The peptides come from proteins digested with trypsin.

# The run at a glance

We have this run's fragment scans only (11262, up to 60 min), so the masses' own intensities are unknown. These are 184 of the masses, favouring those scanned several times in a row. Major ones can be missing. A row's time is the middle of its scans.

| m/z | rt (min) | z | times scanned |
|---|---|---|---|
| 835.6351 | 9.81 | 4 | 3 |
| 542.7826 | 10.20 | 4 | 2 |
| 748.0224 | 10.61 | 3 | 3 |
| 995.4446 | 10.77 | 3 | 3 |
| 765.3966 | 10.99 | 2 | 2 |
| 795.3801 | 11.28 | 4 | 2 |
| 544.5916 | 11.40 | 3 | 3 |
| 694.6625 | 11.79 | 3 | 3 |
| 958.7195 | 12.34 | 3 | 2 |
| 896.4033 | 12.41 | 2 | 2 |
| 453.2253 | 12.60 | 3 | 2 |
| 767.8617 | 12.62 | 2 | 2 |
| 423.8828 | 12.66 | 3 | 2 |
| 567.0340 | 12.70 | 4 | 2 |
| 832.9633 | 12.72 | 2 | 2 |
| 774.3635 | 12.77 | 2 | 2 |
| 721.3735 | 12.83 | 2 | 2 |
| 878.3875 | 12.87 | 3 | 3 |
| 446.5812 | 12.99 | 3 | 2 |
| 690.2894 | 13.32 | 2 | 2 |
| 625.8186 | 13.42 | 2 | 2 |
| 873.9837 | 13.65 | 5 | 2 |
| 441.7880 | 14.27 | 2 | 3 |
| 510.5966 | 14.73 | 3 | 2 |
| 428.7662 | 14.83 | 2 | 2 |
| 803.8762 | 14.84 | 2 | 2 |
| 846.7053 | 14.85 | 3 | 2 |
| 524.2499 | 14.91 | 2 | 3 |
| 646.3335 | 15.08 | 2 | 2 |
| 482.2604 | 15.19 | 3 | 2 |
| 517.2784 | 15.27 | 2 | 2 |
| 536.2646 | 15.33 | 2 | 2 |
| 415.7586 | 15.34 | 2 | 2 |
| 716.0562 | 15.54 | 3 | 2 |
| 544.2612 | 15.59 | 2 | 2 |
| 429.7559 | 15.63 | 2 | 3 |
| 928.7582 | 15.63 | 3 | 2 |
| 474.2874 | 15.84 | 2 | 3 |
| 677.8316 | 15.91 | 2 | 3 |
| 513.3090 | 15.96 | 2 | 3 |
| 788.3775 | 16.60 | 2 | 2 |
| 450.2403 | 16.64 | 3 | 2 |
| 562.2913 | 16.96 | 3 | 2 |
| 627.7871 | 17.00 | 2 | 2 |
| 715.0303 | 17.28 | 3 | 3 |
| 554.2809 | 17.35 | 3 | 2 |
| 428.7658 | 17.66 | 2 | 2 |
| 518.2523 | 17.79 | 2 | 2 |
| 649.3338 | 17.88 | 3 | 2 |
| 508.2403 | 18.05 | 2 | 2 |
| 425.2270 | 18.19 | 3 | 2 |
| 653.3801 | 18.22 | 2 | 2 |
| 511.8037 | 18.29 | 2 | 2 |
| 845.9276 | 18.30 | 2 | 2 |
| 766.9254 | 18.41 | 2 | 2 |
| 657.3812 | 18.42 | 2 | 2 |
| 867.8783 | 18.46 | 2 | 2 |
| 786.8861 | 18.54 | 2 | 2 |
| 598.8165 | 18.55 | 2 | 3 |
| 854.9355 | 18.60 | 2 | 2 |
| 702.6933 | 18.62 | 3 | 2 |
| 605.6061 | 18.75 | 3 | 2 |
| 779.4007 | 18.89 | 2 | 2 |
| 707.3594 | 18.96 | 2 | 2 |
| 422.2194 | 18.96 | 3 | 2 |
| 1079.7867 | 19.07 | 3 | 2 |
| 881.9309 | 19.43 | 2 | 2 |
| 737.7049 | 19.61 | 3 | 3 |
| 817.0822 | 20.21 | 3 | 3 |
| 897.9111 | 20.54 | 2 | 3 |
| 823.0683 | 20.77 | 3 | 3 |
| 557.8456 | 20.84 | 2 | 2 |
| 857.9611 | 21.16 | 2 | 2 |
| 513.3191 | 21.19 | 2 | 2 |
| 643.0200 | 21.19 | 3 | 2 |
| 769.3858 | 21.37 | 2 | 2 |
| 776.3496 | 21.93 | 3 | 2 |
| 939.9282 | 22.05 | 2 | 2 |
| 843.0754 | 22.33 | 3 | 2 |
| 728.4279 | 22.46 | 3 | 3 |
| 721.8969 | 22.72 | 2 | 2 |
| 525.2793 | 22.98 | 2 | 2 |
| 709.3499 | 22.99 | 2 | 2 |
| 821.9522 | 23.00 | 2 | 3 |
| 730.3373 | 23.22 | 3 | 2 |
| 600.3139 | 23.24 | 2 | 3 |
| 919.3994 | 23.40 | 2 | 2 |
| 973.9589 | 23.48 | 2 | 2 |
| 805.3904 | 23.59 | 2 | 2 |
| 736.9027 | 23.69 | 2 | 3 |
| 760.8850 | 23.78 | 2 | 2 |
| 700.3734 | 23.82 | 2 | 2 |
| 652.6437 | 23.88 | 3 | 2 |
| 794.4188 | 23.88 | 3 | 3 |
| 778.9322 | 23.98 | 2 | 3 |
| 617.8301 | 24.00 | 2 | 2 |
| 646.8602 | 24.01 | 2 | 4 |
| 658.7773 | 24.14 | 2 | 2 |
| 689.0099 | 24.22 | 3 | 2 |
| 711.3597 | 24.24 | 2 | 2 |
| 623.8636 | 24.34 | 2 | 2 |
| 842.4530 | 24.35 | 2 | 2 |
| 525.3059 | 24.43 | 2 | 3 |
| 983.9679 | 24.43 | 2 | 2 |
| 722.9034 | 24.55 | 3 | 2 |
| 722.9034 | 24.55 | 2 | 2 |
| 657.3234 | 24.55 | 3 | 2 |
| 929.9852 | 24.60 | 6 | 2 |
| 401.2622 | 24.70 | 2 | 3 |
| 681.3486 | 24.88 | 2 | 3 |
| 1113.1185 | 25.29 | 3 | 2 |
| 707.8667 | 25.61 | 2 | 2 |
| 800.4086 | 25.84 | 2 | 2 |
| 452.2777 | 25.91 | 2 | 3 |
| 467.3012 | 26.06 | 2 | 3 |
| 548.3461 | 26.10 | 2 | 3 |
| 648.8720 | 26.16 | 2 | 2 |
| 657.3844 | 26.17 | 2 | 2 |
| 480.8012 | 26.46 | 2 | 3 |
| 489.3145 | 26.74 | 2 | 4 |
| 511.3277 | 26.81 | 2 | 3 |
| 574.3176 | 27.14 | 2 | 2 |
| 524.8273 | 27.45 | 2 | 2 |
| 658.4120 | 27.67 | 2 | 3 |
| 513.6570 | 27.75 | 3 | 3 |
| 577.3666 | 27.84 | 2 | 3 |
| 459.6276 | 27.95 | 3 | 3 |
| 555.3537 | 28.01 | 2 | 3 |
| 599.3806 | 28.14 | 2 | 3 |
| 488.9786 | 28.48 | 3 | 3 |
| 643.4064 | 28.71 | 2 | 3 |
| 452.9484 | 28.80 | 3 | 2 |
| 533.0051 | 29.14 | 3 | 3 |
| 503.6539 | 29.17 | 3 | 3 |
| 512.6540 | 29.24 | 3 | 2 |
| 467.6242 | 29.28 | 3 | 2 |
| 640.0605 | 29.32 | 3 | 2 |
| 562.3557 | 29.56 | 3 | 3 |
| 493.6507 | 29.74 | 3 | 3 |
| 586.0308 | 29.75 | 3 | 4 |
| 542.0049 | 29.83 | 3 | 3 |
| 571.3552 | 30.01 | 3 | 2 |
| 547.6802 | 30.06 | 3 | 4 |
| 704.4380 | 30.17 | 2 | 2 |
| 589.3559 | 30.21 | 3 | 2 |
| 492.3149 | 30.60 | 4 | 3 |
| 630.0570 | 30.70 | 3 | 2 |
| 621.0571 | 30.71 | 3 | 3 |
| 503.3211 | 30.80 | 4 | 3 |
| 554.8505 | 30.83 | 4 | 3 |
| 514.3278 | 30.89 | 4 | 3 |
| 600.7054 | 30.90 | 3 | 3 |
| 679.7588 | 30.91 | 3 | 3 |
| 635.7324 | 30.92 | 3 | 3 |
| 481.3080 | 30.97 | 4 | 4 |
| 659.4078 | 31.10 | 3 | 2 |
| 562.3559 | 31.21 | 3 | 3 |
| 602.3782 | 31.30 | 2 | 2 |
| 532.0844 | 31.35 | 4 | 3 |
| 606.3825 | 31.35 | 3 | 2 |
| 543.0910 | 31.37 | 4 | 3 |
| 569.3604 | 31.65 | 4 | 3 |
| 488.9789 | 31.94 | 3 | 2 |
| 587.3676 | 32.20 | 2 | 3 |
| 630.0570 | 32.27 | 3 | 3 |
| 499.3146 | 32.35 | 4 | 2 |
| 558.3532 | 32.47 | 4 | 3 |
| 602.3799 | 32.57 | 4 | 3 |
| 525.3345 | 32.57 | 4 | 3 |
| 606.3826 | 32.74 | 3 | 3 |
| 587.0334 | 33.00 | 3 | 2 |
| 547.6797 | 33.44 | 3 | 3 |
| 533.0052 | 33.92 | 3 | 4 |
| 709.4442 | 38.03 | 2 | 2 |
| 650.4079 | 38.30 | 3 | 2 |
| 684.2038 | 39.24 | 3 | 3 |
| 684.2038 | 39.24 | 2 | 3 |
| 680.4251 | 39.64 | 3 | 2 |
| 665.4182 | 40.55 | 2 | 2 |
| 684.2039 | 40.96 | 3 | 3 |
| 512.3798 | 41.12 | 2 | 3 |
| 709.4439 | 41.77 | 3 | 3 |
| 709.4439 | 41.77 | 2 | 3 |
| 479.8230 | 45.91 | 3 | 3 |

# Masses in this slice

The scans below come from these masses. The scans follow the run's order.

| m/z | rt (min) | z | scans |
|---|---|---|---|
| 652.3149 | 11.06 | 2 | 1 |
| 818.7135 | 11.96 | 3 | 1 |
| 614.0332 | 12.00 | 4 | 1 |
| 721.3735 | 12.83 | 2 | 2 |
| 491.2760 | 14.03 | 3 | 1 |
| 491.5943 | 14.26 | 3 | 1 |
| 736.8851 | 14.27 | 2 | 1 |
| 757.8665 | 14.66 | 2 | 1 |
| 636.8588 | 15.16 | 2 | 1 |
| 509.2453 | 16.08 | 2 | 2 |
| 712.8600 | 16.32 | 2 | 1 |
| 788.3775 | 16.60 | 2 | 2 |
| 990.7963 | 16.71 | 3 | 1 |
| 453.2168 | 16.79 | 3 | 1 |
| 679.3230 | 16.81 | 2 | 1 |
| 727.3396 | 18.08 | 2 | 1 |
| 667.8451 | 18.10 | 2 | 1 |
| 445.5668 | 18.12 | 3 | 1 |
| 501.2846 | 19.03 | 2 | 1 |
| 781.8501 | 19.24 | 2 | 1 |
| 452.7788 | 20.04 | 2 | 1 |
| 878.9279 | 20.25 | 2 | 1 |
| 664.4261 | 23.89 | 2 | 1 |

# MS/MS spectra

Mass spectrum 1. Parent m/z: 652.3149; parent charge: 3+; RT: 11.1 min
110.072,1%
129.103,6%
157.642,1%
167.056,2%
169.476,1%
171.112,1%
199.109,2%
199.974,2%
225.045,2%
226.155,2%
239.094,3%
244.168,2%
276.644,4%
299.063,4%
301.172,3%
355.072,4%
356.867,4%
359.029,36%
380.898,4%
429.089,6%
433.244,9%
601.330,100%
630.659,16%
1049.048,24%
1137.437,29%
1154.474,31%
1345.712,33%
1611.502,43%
Ion assignments: y1-H2O = 129.10; a2 = 171.11; b2 = 199.11; y6²⁺ = 301.17; y4 = 433.24; y6 = 601.33
Candidate: TPEARPAC[+57.0215]ADGEVPATGQK, probability 0.60

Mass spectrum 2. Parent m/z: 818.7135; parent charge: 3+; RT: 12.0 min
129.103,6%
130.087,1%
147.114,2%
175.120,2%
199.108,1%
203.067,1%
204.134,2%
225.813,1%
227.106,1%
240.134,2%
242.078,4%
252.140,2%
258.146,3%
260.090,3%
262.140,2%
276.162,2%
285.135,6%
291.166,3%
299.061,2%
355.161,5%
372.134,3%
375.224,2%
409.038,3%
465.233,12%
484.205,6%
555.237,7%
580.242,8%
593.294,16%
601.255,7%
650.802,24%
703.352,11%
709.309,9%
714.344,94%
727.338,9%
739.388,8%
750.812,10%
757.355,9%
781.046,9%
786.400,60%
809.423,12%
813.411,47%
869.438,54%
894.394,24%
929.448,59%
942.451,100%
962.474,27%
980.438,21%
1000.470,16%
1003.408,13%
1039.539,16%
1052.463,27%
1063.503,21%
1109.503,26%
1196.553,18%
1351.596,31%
Ion assignments: y1-H2O = 129.10; y1-NH3 = 130.09; y1 = 147.11; y2 = 204.13; int(EK-H2O) = 240.13; int(EK) = 258.15; y3 = 291.17; y5 = 580.24; b10²⁺ = 593.29; b11²⁺ = 650.80; b6 = 714.34; b7 = 813.41; y8 = 894.39; b8 = 942.45; y10 = 1052.46
Candidate: LREEADVEKDDTSASLNC[+57.0215]ESGK isolated at M+1, probability 0.90

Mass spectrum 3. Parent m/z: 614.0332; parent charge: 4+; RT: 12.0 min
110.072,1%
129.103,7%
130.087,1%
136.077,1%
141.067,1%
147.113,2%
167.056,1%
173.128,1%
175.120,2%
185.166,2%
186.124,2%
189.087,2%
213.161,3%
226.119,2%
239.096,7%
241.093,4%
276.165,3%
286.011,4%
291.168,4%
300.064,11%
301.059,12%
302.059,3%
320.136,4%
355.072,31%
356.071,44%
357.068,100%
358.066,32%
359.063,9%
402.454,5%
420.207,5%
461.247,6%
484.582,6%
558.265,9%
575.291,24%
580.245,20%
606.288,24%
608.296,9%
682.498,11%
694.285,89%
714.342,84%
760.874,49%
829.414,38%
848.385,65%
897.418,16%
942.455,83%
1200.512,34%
Ion assignments: y1-H2O = 129.10; y1-NH3 = 130.09; y1 = 147.11; y2-H2O = 186.12; y3 = 291.17; y4 = 420.21; y5 = 580.25; y6 = 694.29; b6 = 714.34; b8 = 942.46
Candidate: LREEADVEKDDTSASLNC[+57.0215]ESGK, probability 0.90

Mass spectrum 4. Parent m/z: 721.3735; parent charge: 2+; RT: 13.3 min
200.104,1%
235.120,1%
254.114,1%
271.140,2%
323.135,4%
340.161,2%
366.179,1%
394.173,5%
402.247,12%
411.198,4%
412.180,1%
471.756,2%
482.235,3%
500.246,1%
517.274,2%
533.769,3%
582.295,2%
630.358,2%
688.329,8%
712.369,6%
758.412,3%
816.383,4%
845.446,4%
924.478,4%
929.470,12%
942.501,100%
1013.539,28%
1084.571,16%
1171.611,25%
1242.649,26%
Ion assignments: b2 = 200.10; b3-NH3 = 254.11; b3 = 271.14; b4-H2O = 340.16; y4 = 402.25; b5-H2O = 411.20; b5-NH3 = 412.18; y9²⁺ = 471.76; b6-H2O = 482.24; b6 = 500.25; y5 = 517.27; y6 = 630.36; precursor-H2O²⁺ = 712.37; y7 = 758.41; y8 = 845.45; y9 = 942.50; y10 = 1013.54; y11 = 1084.57; y12 = 1171.61; y13 = 1242.65
Candidate: QAASAAPSQIDGVAR, probability 0.99

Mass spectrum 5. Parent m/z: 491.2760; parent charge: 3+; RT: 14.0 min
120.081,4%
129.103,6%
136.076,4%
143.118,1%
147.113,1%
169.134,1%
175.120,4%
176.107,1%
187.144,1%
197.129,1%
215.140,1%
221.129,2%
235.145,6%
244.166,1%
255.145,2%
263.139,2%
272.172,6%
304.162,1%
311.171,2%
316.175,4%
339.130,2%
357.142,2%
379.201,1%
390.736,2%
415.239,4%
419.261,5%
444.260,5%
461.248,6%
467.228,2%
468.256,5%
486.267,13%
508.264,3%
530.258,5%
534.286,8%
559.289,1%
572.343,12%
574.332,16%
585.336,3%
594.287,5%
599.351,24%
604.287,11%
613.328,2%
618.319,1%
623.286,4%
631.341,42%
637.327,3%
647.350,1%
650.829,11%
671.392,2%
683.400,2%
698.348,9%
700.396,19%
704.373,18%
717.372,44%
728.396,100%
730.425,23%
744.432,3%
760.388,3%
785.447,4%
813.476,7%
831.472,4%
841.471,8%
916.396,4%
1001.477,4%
Ion assignments: y1-H2O = 129.10; y1 = 147.11; y6²⁺ = 316.18; int(PDGS) = 357.14; y4 = 419.26; b4-H2O = 468.26; b4 = 486.27; y5 = 534.29; b5 = 599.35; y6-H2O = 613.33; y6 = 631.34; a6 = 700.40; b6 = 728.40; y7 = 744.43; b7 = 841.47
Candidate: REISIELPDGSKK, probability 0.99

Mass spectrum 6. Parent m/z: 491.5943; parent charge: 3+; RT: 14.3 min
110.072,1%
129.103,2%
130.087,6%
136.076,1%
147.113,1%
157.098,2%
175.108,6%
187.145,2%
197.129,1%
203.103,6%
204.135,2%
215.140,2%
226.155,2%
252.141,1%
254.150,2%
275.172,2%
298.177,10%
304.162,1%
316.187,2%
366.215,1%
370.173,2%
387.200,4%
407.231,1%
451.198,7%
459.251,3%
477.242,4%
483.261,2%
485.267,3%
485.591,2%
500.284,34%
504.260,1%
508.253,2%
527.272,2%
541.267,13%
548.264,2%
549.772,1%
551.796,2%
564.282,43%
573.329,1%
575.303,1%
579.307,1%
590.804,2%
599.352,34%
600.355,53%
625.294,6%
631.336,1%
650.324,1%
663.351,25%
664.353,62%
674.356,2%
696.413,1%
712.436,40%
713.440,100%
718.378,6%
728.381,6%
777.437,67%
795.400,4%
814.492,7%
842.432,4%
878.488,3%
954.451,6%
Ion assignments: y1-H2O = 129.10; y1-NH3 = 130.09; y1 = 147.11; y2 = 204.14; y3 = 275.17; y8-H2O²⁺ = 407.23; b8-H2O²⁺ = 477.24; precursor-H2O³⁺ = 485.59; b9-H2O²⁺ = 541.27; y10²⁺ = 551.80; b10-H2O²⁺ = 590.80; b5-NH3 = 625.29; y12-NH3²⁺ = 664.35; y7 = 718.38; b8-NH3 = 954.45
Candidate: QEIDRLTDQVAGK, probability 0.90

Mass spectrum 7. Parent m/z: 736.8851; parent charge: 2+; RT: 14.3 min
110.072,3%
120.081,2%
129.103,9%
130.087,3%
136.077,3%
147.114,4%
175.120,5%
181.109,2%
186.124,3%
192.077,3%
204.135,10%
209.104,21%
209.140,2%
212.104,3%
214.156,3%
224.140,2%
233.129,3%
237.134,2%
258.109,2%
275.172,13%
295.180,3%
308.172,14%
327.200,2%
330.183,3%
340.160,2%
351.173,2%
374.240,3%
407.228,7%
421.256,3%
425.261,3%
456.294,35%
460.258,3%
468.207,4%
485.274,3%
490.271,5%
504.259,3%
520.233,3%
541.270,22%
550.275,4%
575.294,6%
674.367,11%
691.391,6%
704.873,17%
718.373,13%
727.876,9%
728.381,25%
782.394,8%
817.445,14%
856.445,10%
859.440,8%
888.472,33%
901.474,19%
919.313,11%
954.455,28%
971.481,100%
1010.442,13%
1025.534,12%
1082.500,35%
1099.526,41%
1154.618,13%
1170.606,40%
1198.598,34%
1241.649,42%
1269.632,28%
The same neutral mass as scan 6, in a different charge state and at about the same time. Shared peaks include scan 6's y1, y2, y3 and y7.
Ion assignments: y1-H2O = 129.10; y1-NH3 = 130.09; y1 = 147.11; y2-H2O = 186.12; y2 = 204.14; b2 = 258.11; y3 = 275.17; y7-NH3²⁺ = 351.17; y4 = 374.24; y8-H2O²⁺ = 407.23; b4-H2O = 468.21; y5-NH3 = 485.27; b9-H2O²⁺ = 541.27; b9²⁺ = 550.28; y7 = 718.37; precursor-H2O²⁺ = 727.88; precursor-NH3²⁺ = 728.38; b7 = 856.45; b8-NH3 = 954.46; b8 = 971.48; b9-NH3 = 1082.50; b9 = 1099.53; a10 = 1170.61; b10 = 1198.60; a11 = 1241.65; b11 = 1269.63
Candidate: QEIDRLTDQVAGK, probability 0.90

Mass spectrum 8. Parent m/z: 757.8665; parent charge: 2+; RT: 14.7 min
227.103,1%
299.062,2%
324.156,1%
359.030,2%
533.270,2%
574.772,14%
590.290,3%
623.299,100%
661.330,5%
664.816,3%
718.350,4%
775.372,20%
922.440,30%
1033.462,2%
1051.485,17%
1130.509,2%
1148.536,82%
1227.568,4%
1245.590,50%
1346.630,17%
Ion assignments: int(PE) = 227.10; int(PPE) = 324.16; y5 = 533.27; y12²⁺ = 574.77; y6 = 590.29; y13²⁺ = 623.30; y7 = 661.33; y14-H2O²⁺ = 664.82; y8 = 718.35; y9 = 775.37; y10 = 922.44; y11 = 1051.49; y12 = 1148.54; y13 = 1245.59; y14 = 1346.63
Candidate: APTPPEFGGAGPSSSR, probability 0.99

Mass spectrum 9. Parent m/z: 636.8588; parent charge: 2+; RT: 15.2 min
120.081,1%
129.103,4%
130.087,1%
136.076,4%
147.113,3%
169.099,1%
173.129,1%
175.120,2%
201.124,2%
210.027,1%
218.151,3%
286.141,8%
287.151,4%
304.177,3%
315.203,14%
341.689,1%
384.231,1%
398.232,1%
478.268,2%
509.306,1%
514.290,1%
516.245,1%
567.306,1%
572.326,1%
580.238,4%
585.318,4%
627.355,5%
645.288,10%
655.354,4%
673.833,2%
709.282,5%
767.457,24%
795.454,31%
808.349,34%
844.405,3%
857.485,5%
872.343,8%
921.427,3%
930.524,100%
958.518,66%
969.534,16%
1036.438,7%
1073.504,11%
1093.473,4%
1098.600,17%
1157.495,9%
Ion assignments: immonium F = 120.08; y1-H2O = 129.10; y1-NH3 = 130.09; immonium Y = 136.08; y1 = 147.11; y2-NH3 = 201.12; y2 = 218.15; b2-NH3 = 287.15; b2 = 304.18; y3 = 315.20; b6²⁺ = 341.69; b7²⁺ = 398.23; y4 = 478.27; b5-H2O = 567.31; b5 = 585.32; a7 = 767.46; b7 = 795.45; a8 = 930.52; b8 = 958.52; y9 = 969.53
Candidate: FRPPSPLYPAK, probability 0.99
Further peaks fit a co-eluting peptide: LGDLYEEEM[+15.9949]R (2+, m/z 635.78): y1 = 175.12; b3 = 286.14; y4 = 580.24; y5 = 709.28; y6 = 872.34

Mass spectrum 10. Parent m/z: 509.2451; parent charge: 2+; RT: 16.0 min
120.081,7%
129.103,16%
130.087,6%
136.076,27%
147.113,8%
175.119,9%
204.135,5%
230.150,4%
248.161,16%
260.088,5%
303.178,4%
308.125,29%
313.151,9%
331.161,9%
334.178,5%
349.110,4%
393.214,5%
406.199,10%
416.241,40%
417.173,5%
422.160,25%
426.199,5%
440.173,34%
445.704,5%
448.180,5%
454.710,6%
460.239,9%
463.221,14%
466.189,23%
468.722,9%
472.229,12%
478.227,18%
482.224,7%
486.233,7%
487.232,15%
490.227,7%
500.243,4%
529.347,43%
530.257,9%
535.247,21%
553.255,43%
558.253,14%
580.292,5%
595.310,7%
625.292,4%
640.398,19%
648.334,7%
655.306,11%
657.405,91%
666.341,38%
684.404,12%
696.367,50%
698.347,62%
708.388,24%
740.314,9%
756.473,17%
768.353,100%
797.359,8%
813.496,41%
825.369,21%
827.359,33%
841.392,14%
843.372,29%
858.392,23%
Ion assignments: no assignments
Candidate: no reliable match

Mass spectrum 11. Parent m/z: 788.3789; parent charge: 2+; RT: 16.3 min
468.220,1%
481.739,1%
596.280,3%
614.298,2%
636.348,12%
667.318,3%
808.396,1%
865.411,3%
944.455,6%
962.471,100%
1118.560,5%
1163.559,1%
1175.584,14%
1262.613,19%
Ion assignments: y10²⁺ = 481.74; b8-H2O = 596.28; y6 = 636.35; y8 = 808.40; y9 = 865.41; y10-H2O = 944.46; y10 = 962.47; y12 = 1118.56; y13 = 1175.58; y14 = 1262.61
Candidate: GGAQSGGVPGGDGGFLSR, probability 0.90

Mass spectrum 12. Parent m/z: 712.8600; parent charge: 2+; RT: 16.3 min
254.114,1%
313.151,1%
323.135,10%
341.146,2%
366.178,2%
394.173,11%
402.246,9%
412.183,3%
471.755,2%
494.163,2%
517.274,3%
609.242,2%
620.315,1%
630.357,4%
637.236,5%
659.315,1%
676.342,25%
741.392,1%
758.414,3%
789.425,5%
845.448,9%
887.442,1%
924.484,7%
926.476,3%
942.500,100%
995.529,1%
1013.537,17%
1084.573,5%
Compared with scan 4, the neutral mass is about 17.03 Da lighter. Recurring here: scan 4's y5, y6, y7, y8, y9, y9²⁺, y10 and y11. Moved by the same mass: that scan's b3 to 254.11.
Ion assignments: b3 = 254.11; a4 = 313.15; b4-H2O = 323.14; b4 = 341.15; b5-H2O = 394.17; y4 = 402.25; b5 = 412.18; y9²⁺ = 471.76; y5 = 517.27; y6 = 630.36; y7-NH3 = 741.39; y7 = 758.41; y8 = 845.45; y9-H2O = 924.48; y9 = 942.50; y10-H2O = 995.53; y10 = 1013.54; y11 = 1084.57
Candidate: [-17.0265]-QAASAAPSQIDGVAR, probability 0.99

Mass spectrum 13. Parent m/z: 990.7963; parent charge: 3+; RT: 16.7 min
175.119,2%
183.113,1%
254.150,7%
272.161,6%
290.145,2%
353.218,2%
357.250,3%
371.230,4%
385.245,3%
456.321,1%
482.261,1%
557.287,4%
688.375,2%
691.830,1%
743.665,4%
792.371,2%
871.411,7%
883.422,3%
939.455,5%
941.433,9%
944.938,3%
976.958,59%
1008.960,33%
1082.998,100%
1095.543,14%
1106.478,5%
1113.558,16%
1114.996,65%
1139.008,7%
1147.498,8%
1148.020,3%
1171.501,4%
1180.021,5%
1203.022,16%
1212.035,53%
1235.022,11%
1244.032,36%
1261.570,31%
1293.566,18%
Ion assignments: y1 = 175.12; b2-H2O = 183.11; b3-H2O = 254.15; b3 = 272.16; y2 = 290.15; a4 = 357.25; int(SALV) = 371.23; b4 = 385.25; y10²⁺ = 557.29; y5 = 688.38; y13²⁺ = 691.83; y15²⁺ = 792.37; y17²⁺ = 871.41; y7-NH3 = 883.42; y18²⁺ = 944.94; y20-CH4SO²⁺ = 976.96; y20²⁺ = 1008.96; y22-CH4SO²⁺ = 1083.00; y10-H2O = 1095.54; y22-NH3²⁺ = 1106.48; y10 = 1113.56; y22²⁺ = 1115.00; y24-CH4SO²⁺ = 1212.04; y24-H2O²⁺ = 1235.02; y24²⁺ = 1244.03; y25-CH4SO²⁺ = 1261.57; y25²⁺ = 1293.57
Candidate: LSALVEEPDAGM[+15.9949]GTNSGPDAAAPDRIEDR, probability 0.90

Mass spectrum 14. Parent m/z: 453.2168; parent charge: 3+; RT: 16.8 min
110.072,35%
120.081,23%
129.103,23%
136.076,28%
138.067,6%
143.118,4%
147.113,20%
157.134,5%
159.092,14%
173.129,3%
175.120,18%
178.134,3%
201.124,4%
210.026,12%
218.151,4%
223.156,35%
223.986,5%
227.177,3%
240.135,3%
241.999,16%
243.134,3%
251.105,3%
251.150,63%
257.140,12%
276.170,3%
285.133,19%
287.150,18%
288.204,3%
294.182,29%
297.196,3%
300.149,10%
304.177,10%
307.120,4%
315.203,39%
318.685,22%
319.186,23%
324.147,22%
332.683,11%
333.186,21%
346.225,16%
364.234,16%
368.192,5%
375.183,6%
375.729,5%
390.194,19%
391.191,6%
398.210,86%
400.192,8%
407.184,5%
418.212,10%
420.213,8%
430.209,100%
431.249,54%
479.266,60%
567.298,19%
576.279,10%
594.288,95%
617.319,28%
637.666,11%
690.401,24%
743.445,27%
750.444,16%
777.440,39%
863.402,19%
Ion assignments: immonium H = 110.07; immonium F = 120.08; y1-H2O = 129.10; y1 = 147.11; immonium W = 159.09; a2 = 223.16; b4²⁺ = 240.14; b2 = 251.15; y2-H2O = 276.17; y2 = 294.18; b3-H2O = 346.23; b3 = 364.23; b4 = 479.27; b5-H2O = 576.28; b5 = 594.29; y4 = 617.32; b7-CH4SO = 863.40
Candidate: HLLDDM[+15.9949]WHFK, probability 0.99

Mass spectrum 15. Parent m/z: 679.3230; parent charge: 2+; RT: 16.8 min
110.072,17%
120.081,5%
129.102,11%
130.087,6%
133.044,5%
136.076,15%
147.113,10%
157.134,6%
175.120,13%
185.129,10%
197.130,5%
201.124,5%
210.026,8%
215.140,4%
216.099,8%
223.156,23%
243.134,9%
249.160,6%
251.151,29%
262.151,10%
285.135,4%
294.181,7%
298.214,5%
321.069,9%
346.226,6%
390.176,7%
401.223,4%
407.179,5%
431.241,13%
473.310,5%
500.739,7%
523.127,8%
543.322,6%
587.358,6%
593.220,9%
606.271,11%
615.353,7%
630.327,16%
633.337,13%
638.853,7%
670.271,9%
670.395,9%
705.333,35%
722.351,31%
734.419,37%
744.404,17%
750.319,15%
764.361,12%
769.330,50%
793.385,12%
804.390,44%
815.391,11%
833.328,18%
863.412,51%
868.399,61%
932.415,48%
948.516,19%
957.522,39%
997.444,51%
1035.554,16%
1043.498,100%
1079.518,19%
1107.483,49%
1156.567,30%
The same neutral mass as scan 14, at another charge and at about the same time. The peaks in common include scan 14's b2, y1 and y2.
Ion assignments: immonium H = 110.07; immonium F = 120.08; y1-H2O = 129.10; y1-NH3 = 130.09; y1 = 147.11; a2 = 223.16; b2 = 251.15; y2 = 294.18; b3-H2O = 346.23; y3 = 431.24; b9²⁺ = 606.27; y5 = 764.36; b7-CH4SO = 863.41; y8-CH4SO = 1043.50; y8 = 1107.48
Candidate: HLLDDM[+15.9949]WHFK, probability 0.98

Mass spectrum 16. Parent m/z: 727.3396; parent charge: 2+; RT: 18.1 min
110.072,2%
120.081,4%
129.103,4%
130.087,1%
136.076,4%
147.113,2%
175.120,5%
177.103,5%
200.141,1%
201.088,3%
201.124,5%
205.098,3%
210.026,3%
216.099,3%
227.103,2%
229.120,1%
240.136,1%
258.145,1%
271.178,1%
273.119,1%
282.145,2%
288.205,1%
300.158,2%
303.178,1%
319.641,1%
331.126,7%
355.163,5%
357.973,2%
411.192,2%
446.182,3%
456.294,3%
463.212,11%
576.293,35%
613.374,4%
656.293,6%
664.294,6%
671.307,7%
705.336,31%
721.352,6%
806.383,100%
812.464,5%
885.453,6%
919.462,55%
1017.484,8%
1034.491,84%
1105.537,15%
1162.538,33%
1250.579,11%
Ion assignments: immonium F = 120.08; y1 = 175.12; a2 = 177.10; int(DL-CO) = 201.12; b2 = 205.10; int(SGA) = 216.10; int(DL) = 229.12; int(ADL) = 300.16; y2 = 303.18; int(SGAD) = 331.13; y3-NH3 = 446.18; y3 = 463.21; y4 = 576.29; y5 = 705.34; y6 = 806.38; y7 = 919.46; y8-NH3 = 1017.48; y8 = 1034.49; y9 = 1105.54; y10 = 1162.54
Candidate: GFSGADLTEIC[+57.0215]QR, probability 0.99

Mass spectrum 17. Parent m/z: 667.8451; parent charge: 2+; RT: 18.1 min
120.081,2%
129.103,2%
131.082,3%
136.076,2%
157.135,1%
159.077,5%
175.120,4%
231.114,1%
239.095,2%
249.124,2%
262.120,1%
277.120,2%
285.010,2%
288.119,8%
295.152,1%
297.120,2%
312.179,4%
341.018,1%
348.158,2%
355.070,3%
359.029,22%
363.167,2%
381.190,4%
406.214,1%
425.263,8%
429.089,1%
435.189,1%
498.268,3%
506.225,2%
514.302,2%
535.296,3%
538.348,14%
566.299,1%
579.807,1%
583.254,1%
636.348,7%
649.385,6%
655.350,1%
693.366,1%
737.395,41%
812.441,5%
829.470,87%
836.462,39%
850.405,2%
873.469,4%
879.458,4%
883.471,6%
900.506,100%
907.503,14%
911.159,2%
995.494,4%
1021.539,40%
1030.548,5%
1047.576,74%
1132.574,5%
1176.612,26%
Ion assignments: immonium F = 120.08; a2 = 131.08; immonium Y = 136.08; b2 = 159.08; y1 = 175.12; int(EF-CO) = 249.12; int(EF) = 277.12; b3 = 288.12; y2-NH3 = 295.15; y2 = 312.18; int(AEF) = 348.16; int(AYQ) = 363.17; y3 = 425.26; b4 = 435.19; b5 = 506.23; y4 = 538.35; y9-H2O²⁺ = 579.81; y5-NH3 = 649.39; y6-NH3 = 812.44; y6 = 829.47; y7 = 900.51; y8-NH3 = 1030.55; y8 = 1047.58; y9 = 1176.61
Candidate: SAEFAYQLLHR, probability 0.99

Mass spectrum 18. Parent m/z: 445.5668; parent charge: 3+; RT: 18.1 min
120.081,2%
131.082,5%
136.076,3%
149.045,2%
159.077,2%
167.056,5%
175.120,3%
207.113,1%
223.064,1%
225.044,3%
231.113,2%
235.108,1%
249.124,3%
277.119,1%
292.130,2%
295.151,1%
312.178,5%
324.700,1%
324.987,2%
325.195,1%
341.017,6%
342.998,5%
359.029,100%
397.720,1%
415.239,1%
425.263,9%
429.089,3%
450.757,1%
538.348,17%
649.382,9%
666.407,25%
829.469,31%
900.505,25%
Same neutral mass as scan 17, at another charge and at about the same time. The peaks in common include scan 17's b2, y1, y2, y3, y4, y6 and y7.
Ion assignments: immonium F = 120.08; a2 = 131.08; immonium Y = 136.08; b2 = 159.08; y1 = 175.12; int(AY-CO) = 207.11; int(AY) = 235.11; int(EF-CO) = 249.12; int(EF) = 277.12; int(YQ) = 292.13; y2-NH3 = 295.15; y2 = 312.18; y5-NH3²⁺ = 325.20; y6²⁺ = 415.24; y3 = 425.26; y7²⁺ = 450.76; y4 = 538.35; y5-NH3 = 649.38; y5 = 666.41; y6 = 829.47; y7 = 900.51
Candidate: SAEFAYQLLHR, probability 0.99

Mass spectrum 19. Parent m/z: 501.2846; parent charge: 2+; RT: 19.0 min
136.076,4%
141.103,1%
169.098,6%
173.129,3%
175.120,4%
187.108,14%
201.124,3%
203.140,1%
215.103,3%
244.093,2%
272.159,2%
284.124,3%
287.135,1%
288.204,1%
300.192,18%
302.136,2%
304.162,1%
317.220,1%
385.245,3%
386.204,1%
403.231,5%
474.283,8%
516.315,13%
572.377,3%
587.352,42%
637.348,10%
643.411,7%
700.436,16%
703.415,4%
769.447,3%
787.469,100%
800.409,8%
Ion assignments: int(SL-CO) = 173.13; y1 = 175.12; a2 = 187.11; int(SL) = 201.12; b2 = 215.10; int(SLA) = 272.16; b3-H2O = 284.12; y2-NH3 = 287.14; int(VSL) = 300.19; b3 = 302.14; y2 = 304.16; int(SLAL) = 385.25; y3-NH3 = 386.20; y3 = 403.23; y4 = 516.32; y5 = 587.35; y6 = 700.44; y7 = 787.47
Candidate: DVSLALVER, probability 0.99

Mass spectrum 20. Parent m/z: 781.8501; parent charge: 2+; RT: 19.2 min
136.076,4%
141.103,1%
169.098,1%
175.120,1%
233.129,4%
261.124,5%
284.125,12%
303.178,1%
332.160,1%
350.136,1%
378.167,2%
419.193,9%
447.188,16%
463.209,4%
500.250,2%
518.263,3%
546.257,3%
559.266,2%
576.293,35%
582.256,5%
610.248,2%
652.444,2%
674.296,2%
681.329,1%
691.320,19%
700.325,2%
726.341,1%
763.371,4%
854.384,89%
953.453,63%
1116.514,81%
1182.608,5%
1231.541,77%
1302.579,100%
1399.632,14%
Ion assignments: immonium Y = 136.08; int(PA-CO) = 141.10; int(PA) = 169.10; y1 = 175.12; a2 = 233.13; b2 = 261.12; int(PAD) = 284.13; y3 = 303.18; b3 = 332.16; int(ADY) = 350.14; int(DYV) = 378.17; a4 = 419.19; b4 = 447.19; y4 = 463.21; int(PADYV) = 546.26; y5-NH3 = 559.27; y5 = 576.29; a5 = 582.26; b5 = 610.25; y6-NH3 = 674.30; y6 = 691.32; y12²⁺ = 700.33; y7 = 854.38; y8 = 953.45; y9 = 1116.51; y10 = 1231.54; y11 = 1302.58; y12 = 1399.63
Candidate: YPADYVYDLC[+57.0215]GAR, probability 0.99

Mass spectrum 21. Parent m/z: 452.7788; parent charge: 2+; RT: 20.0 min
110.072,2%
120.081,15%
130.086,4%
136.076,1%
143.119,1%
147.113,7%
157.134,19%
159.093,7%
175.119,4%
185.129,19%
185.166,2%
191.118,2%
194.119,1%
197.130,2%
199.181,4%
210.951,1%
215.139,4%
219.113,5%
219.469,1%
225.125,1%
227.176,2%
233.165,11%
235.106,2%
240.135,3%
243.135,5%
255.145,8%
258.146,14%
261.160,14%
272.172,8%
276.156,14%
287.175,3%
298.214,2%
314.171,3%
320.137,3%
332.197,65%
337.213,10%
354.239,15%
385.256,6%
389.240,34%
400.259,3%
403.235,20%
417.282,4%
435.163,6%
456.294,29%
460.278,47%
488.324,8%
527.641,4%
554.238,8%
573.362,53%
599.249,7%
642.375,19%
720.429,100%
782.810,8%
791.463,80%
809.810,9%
Ion assignments: immonium F = 120.08; y1-NH3 = 130.09; y1 = 147.11; a2 = 157.13; b2 = 185.13; int(AF-CO) = 191.12; int(LE-CO) = 215.14; int(AF) = 219.11; int(LE-H2O) = 225.13; int(FL-CO) = 233.17; int(LE) = 243.14; y2-H2O = 258.15; int(FL) = 261.16; y2 = 276.16; int(LAL) = 298.21; int(ALE) = 314.17; b3 = 332.20; y3 = 389.24; int(AFLA) = 403.24; y4 = 460.28; y5 = 573.36; y6 = 720.43; y7 = 791.46
Candidate: IAFLALEK, probability 0.99

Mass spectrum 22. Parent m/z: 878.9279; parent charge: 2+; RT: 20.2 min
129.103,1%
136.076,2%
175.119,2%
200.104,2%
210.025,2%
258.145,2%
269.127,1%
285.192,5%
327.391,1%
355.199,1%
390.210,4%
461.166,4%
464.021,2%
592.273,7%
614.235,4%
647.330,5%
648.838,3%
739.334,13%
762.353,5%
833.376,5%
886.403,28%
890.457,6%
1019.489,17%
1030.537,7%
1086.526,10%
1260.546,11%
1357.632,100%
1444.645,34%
Ion assignments: y1 = 175.12; b3 = 200.10; int(GIS) = 258.15; int(GISP) = 355.20; y3 = 390.21; y5 = 592.27; y6 = 739.33; y7 = 886.40; y9 = 1086.53; y12 = 1357.63; y13 = 1444.65
Candidate: AAGISPSSSLFFSDSQR, probability 0.99

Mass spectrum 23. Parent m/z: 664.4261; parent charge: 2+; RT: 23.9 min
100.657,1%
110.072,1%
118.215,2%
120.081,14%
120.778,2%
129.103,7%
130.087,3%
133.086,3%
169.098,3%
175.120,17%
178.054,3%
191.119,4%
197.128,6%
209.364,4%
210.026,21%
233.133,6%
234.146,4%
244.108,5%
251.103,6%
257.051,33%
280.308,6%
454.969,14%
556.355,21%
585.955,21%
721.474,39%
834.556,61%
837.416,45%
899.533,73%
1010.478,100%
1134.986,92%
Ion assignments: immonium F = 120.08; y1-H2O = 129.10; y1-NH3 = 130.09; y2 = 234.15; b6 = 721.47; b7 = 834.56
Candidate: RPLILQLIFSK, probability 0.55

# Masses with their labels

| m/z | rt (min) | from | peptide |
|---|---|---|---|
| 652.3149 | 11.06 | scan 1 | TPEARPAC[+57.0215]ADGEVPATGQK (uncertain) |
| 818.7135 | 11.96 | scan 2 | LREEADVEKDDTSASLNC[+57.0215]ESGK isolated at M+1 |
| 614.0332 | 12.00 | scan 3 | LREEADVEKDDTSASLNC[+57.0215]ESGK |
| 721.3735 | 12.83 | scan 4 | QAASAAPSQIDGVAR |
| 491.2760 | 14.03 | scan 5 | REISIELPDGSKK |
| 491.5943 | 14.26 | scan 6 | QEIDRLTDQVAGK |
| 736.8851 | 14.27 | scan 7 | QEIDRLTDQVAGK |
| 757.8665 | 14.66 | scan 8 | APTPPEFGGAGPSSSR |
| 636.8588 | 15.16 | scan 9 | FRPPSPLYPAK |
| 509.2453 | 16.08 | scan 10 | unassigned |
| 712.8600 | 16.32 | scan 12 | [-17.0265]-QAASAAPSQIDGVAR |
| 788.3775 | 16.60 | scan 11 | GGAQSGGVPGGDGGFLSR |
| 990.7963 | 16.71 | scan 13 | LSALVEEPDAGM[+15.9949]GTNSGPDAAAPDRIEDR |
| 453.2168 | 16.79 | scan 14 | HLLDDM[+15.9949]WHFK |
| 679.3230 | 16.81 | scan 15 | HLLDDM[+15.9949]WHFK |
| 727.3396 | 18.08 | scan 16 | GFSGADLTEIC[+57.0215]QR |
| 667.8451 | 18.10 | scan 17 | SAEFAYQLLHR |
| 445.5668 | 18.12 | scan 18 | SAEFAYQLLHR |
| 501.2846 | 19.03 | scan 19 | DVSLALVER |
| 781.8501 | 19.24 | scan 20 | YPADYVYDLC[+57.0215]GAR |
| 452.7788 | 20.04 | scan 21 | IAFLALEK |
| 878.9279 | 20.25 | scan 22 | AAGISPSSSLFFSDSQR |
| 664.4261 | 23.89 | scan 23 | RPLILQLIFSK (uncertain) |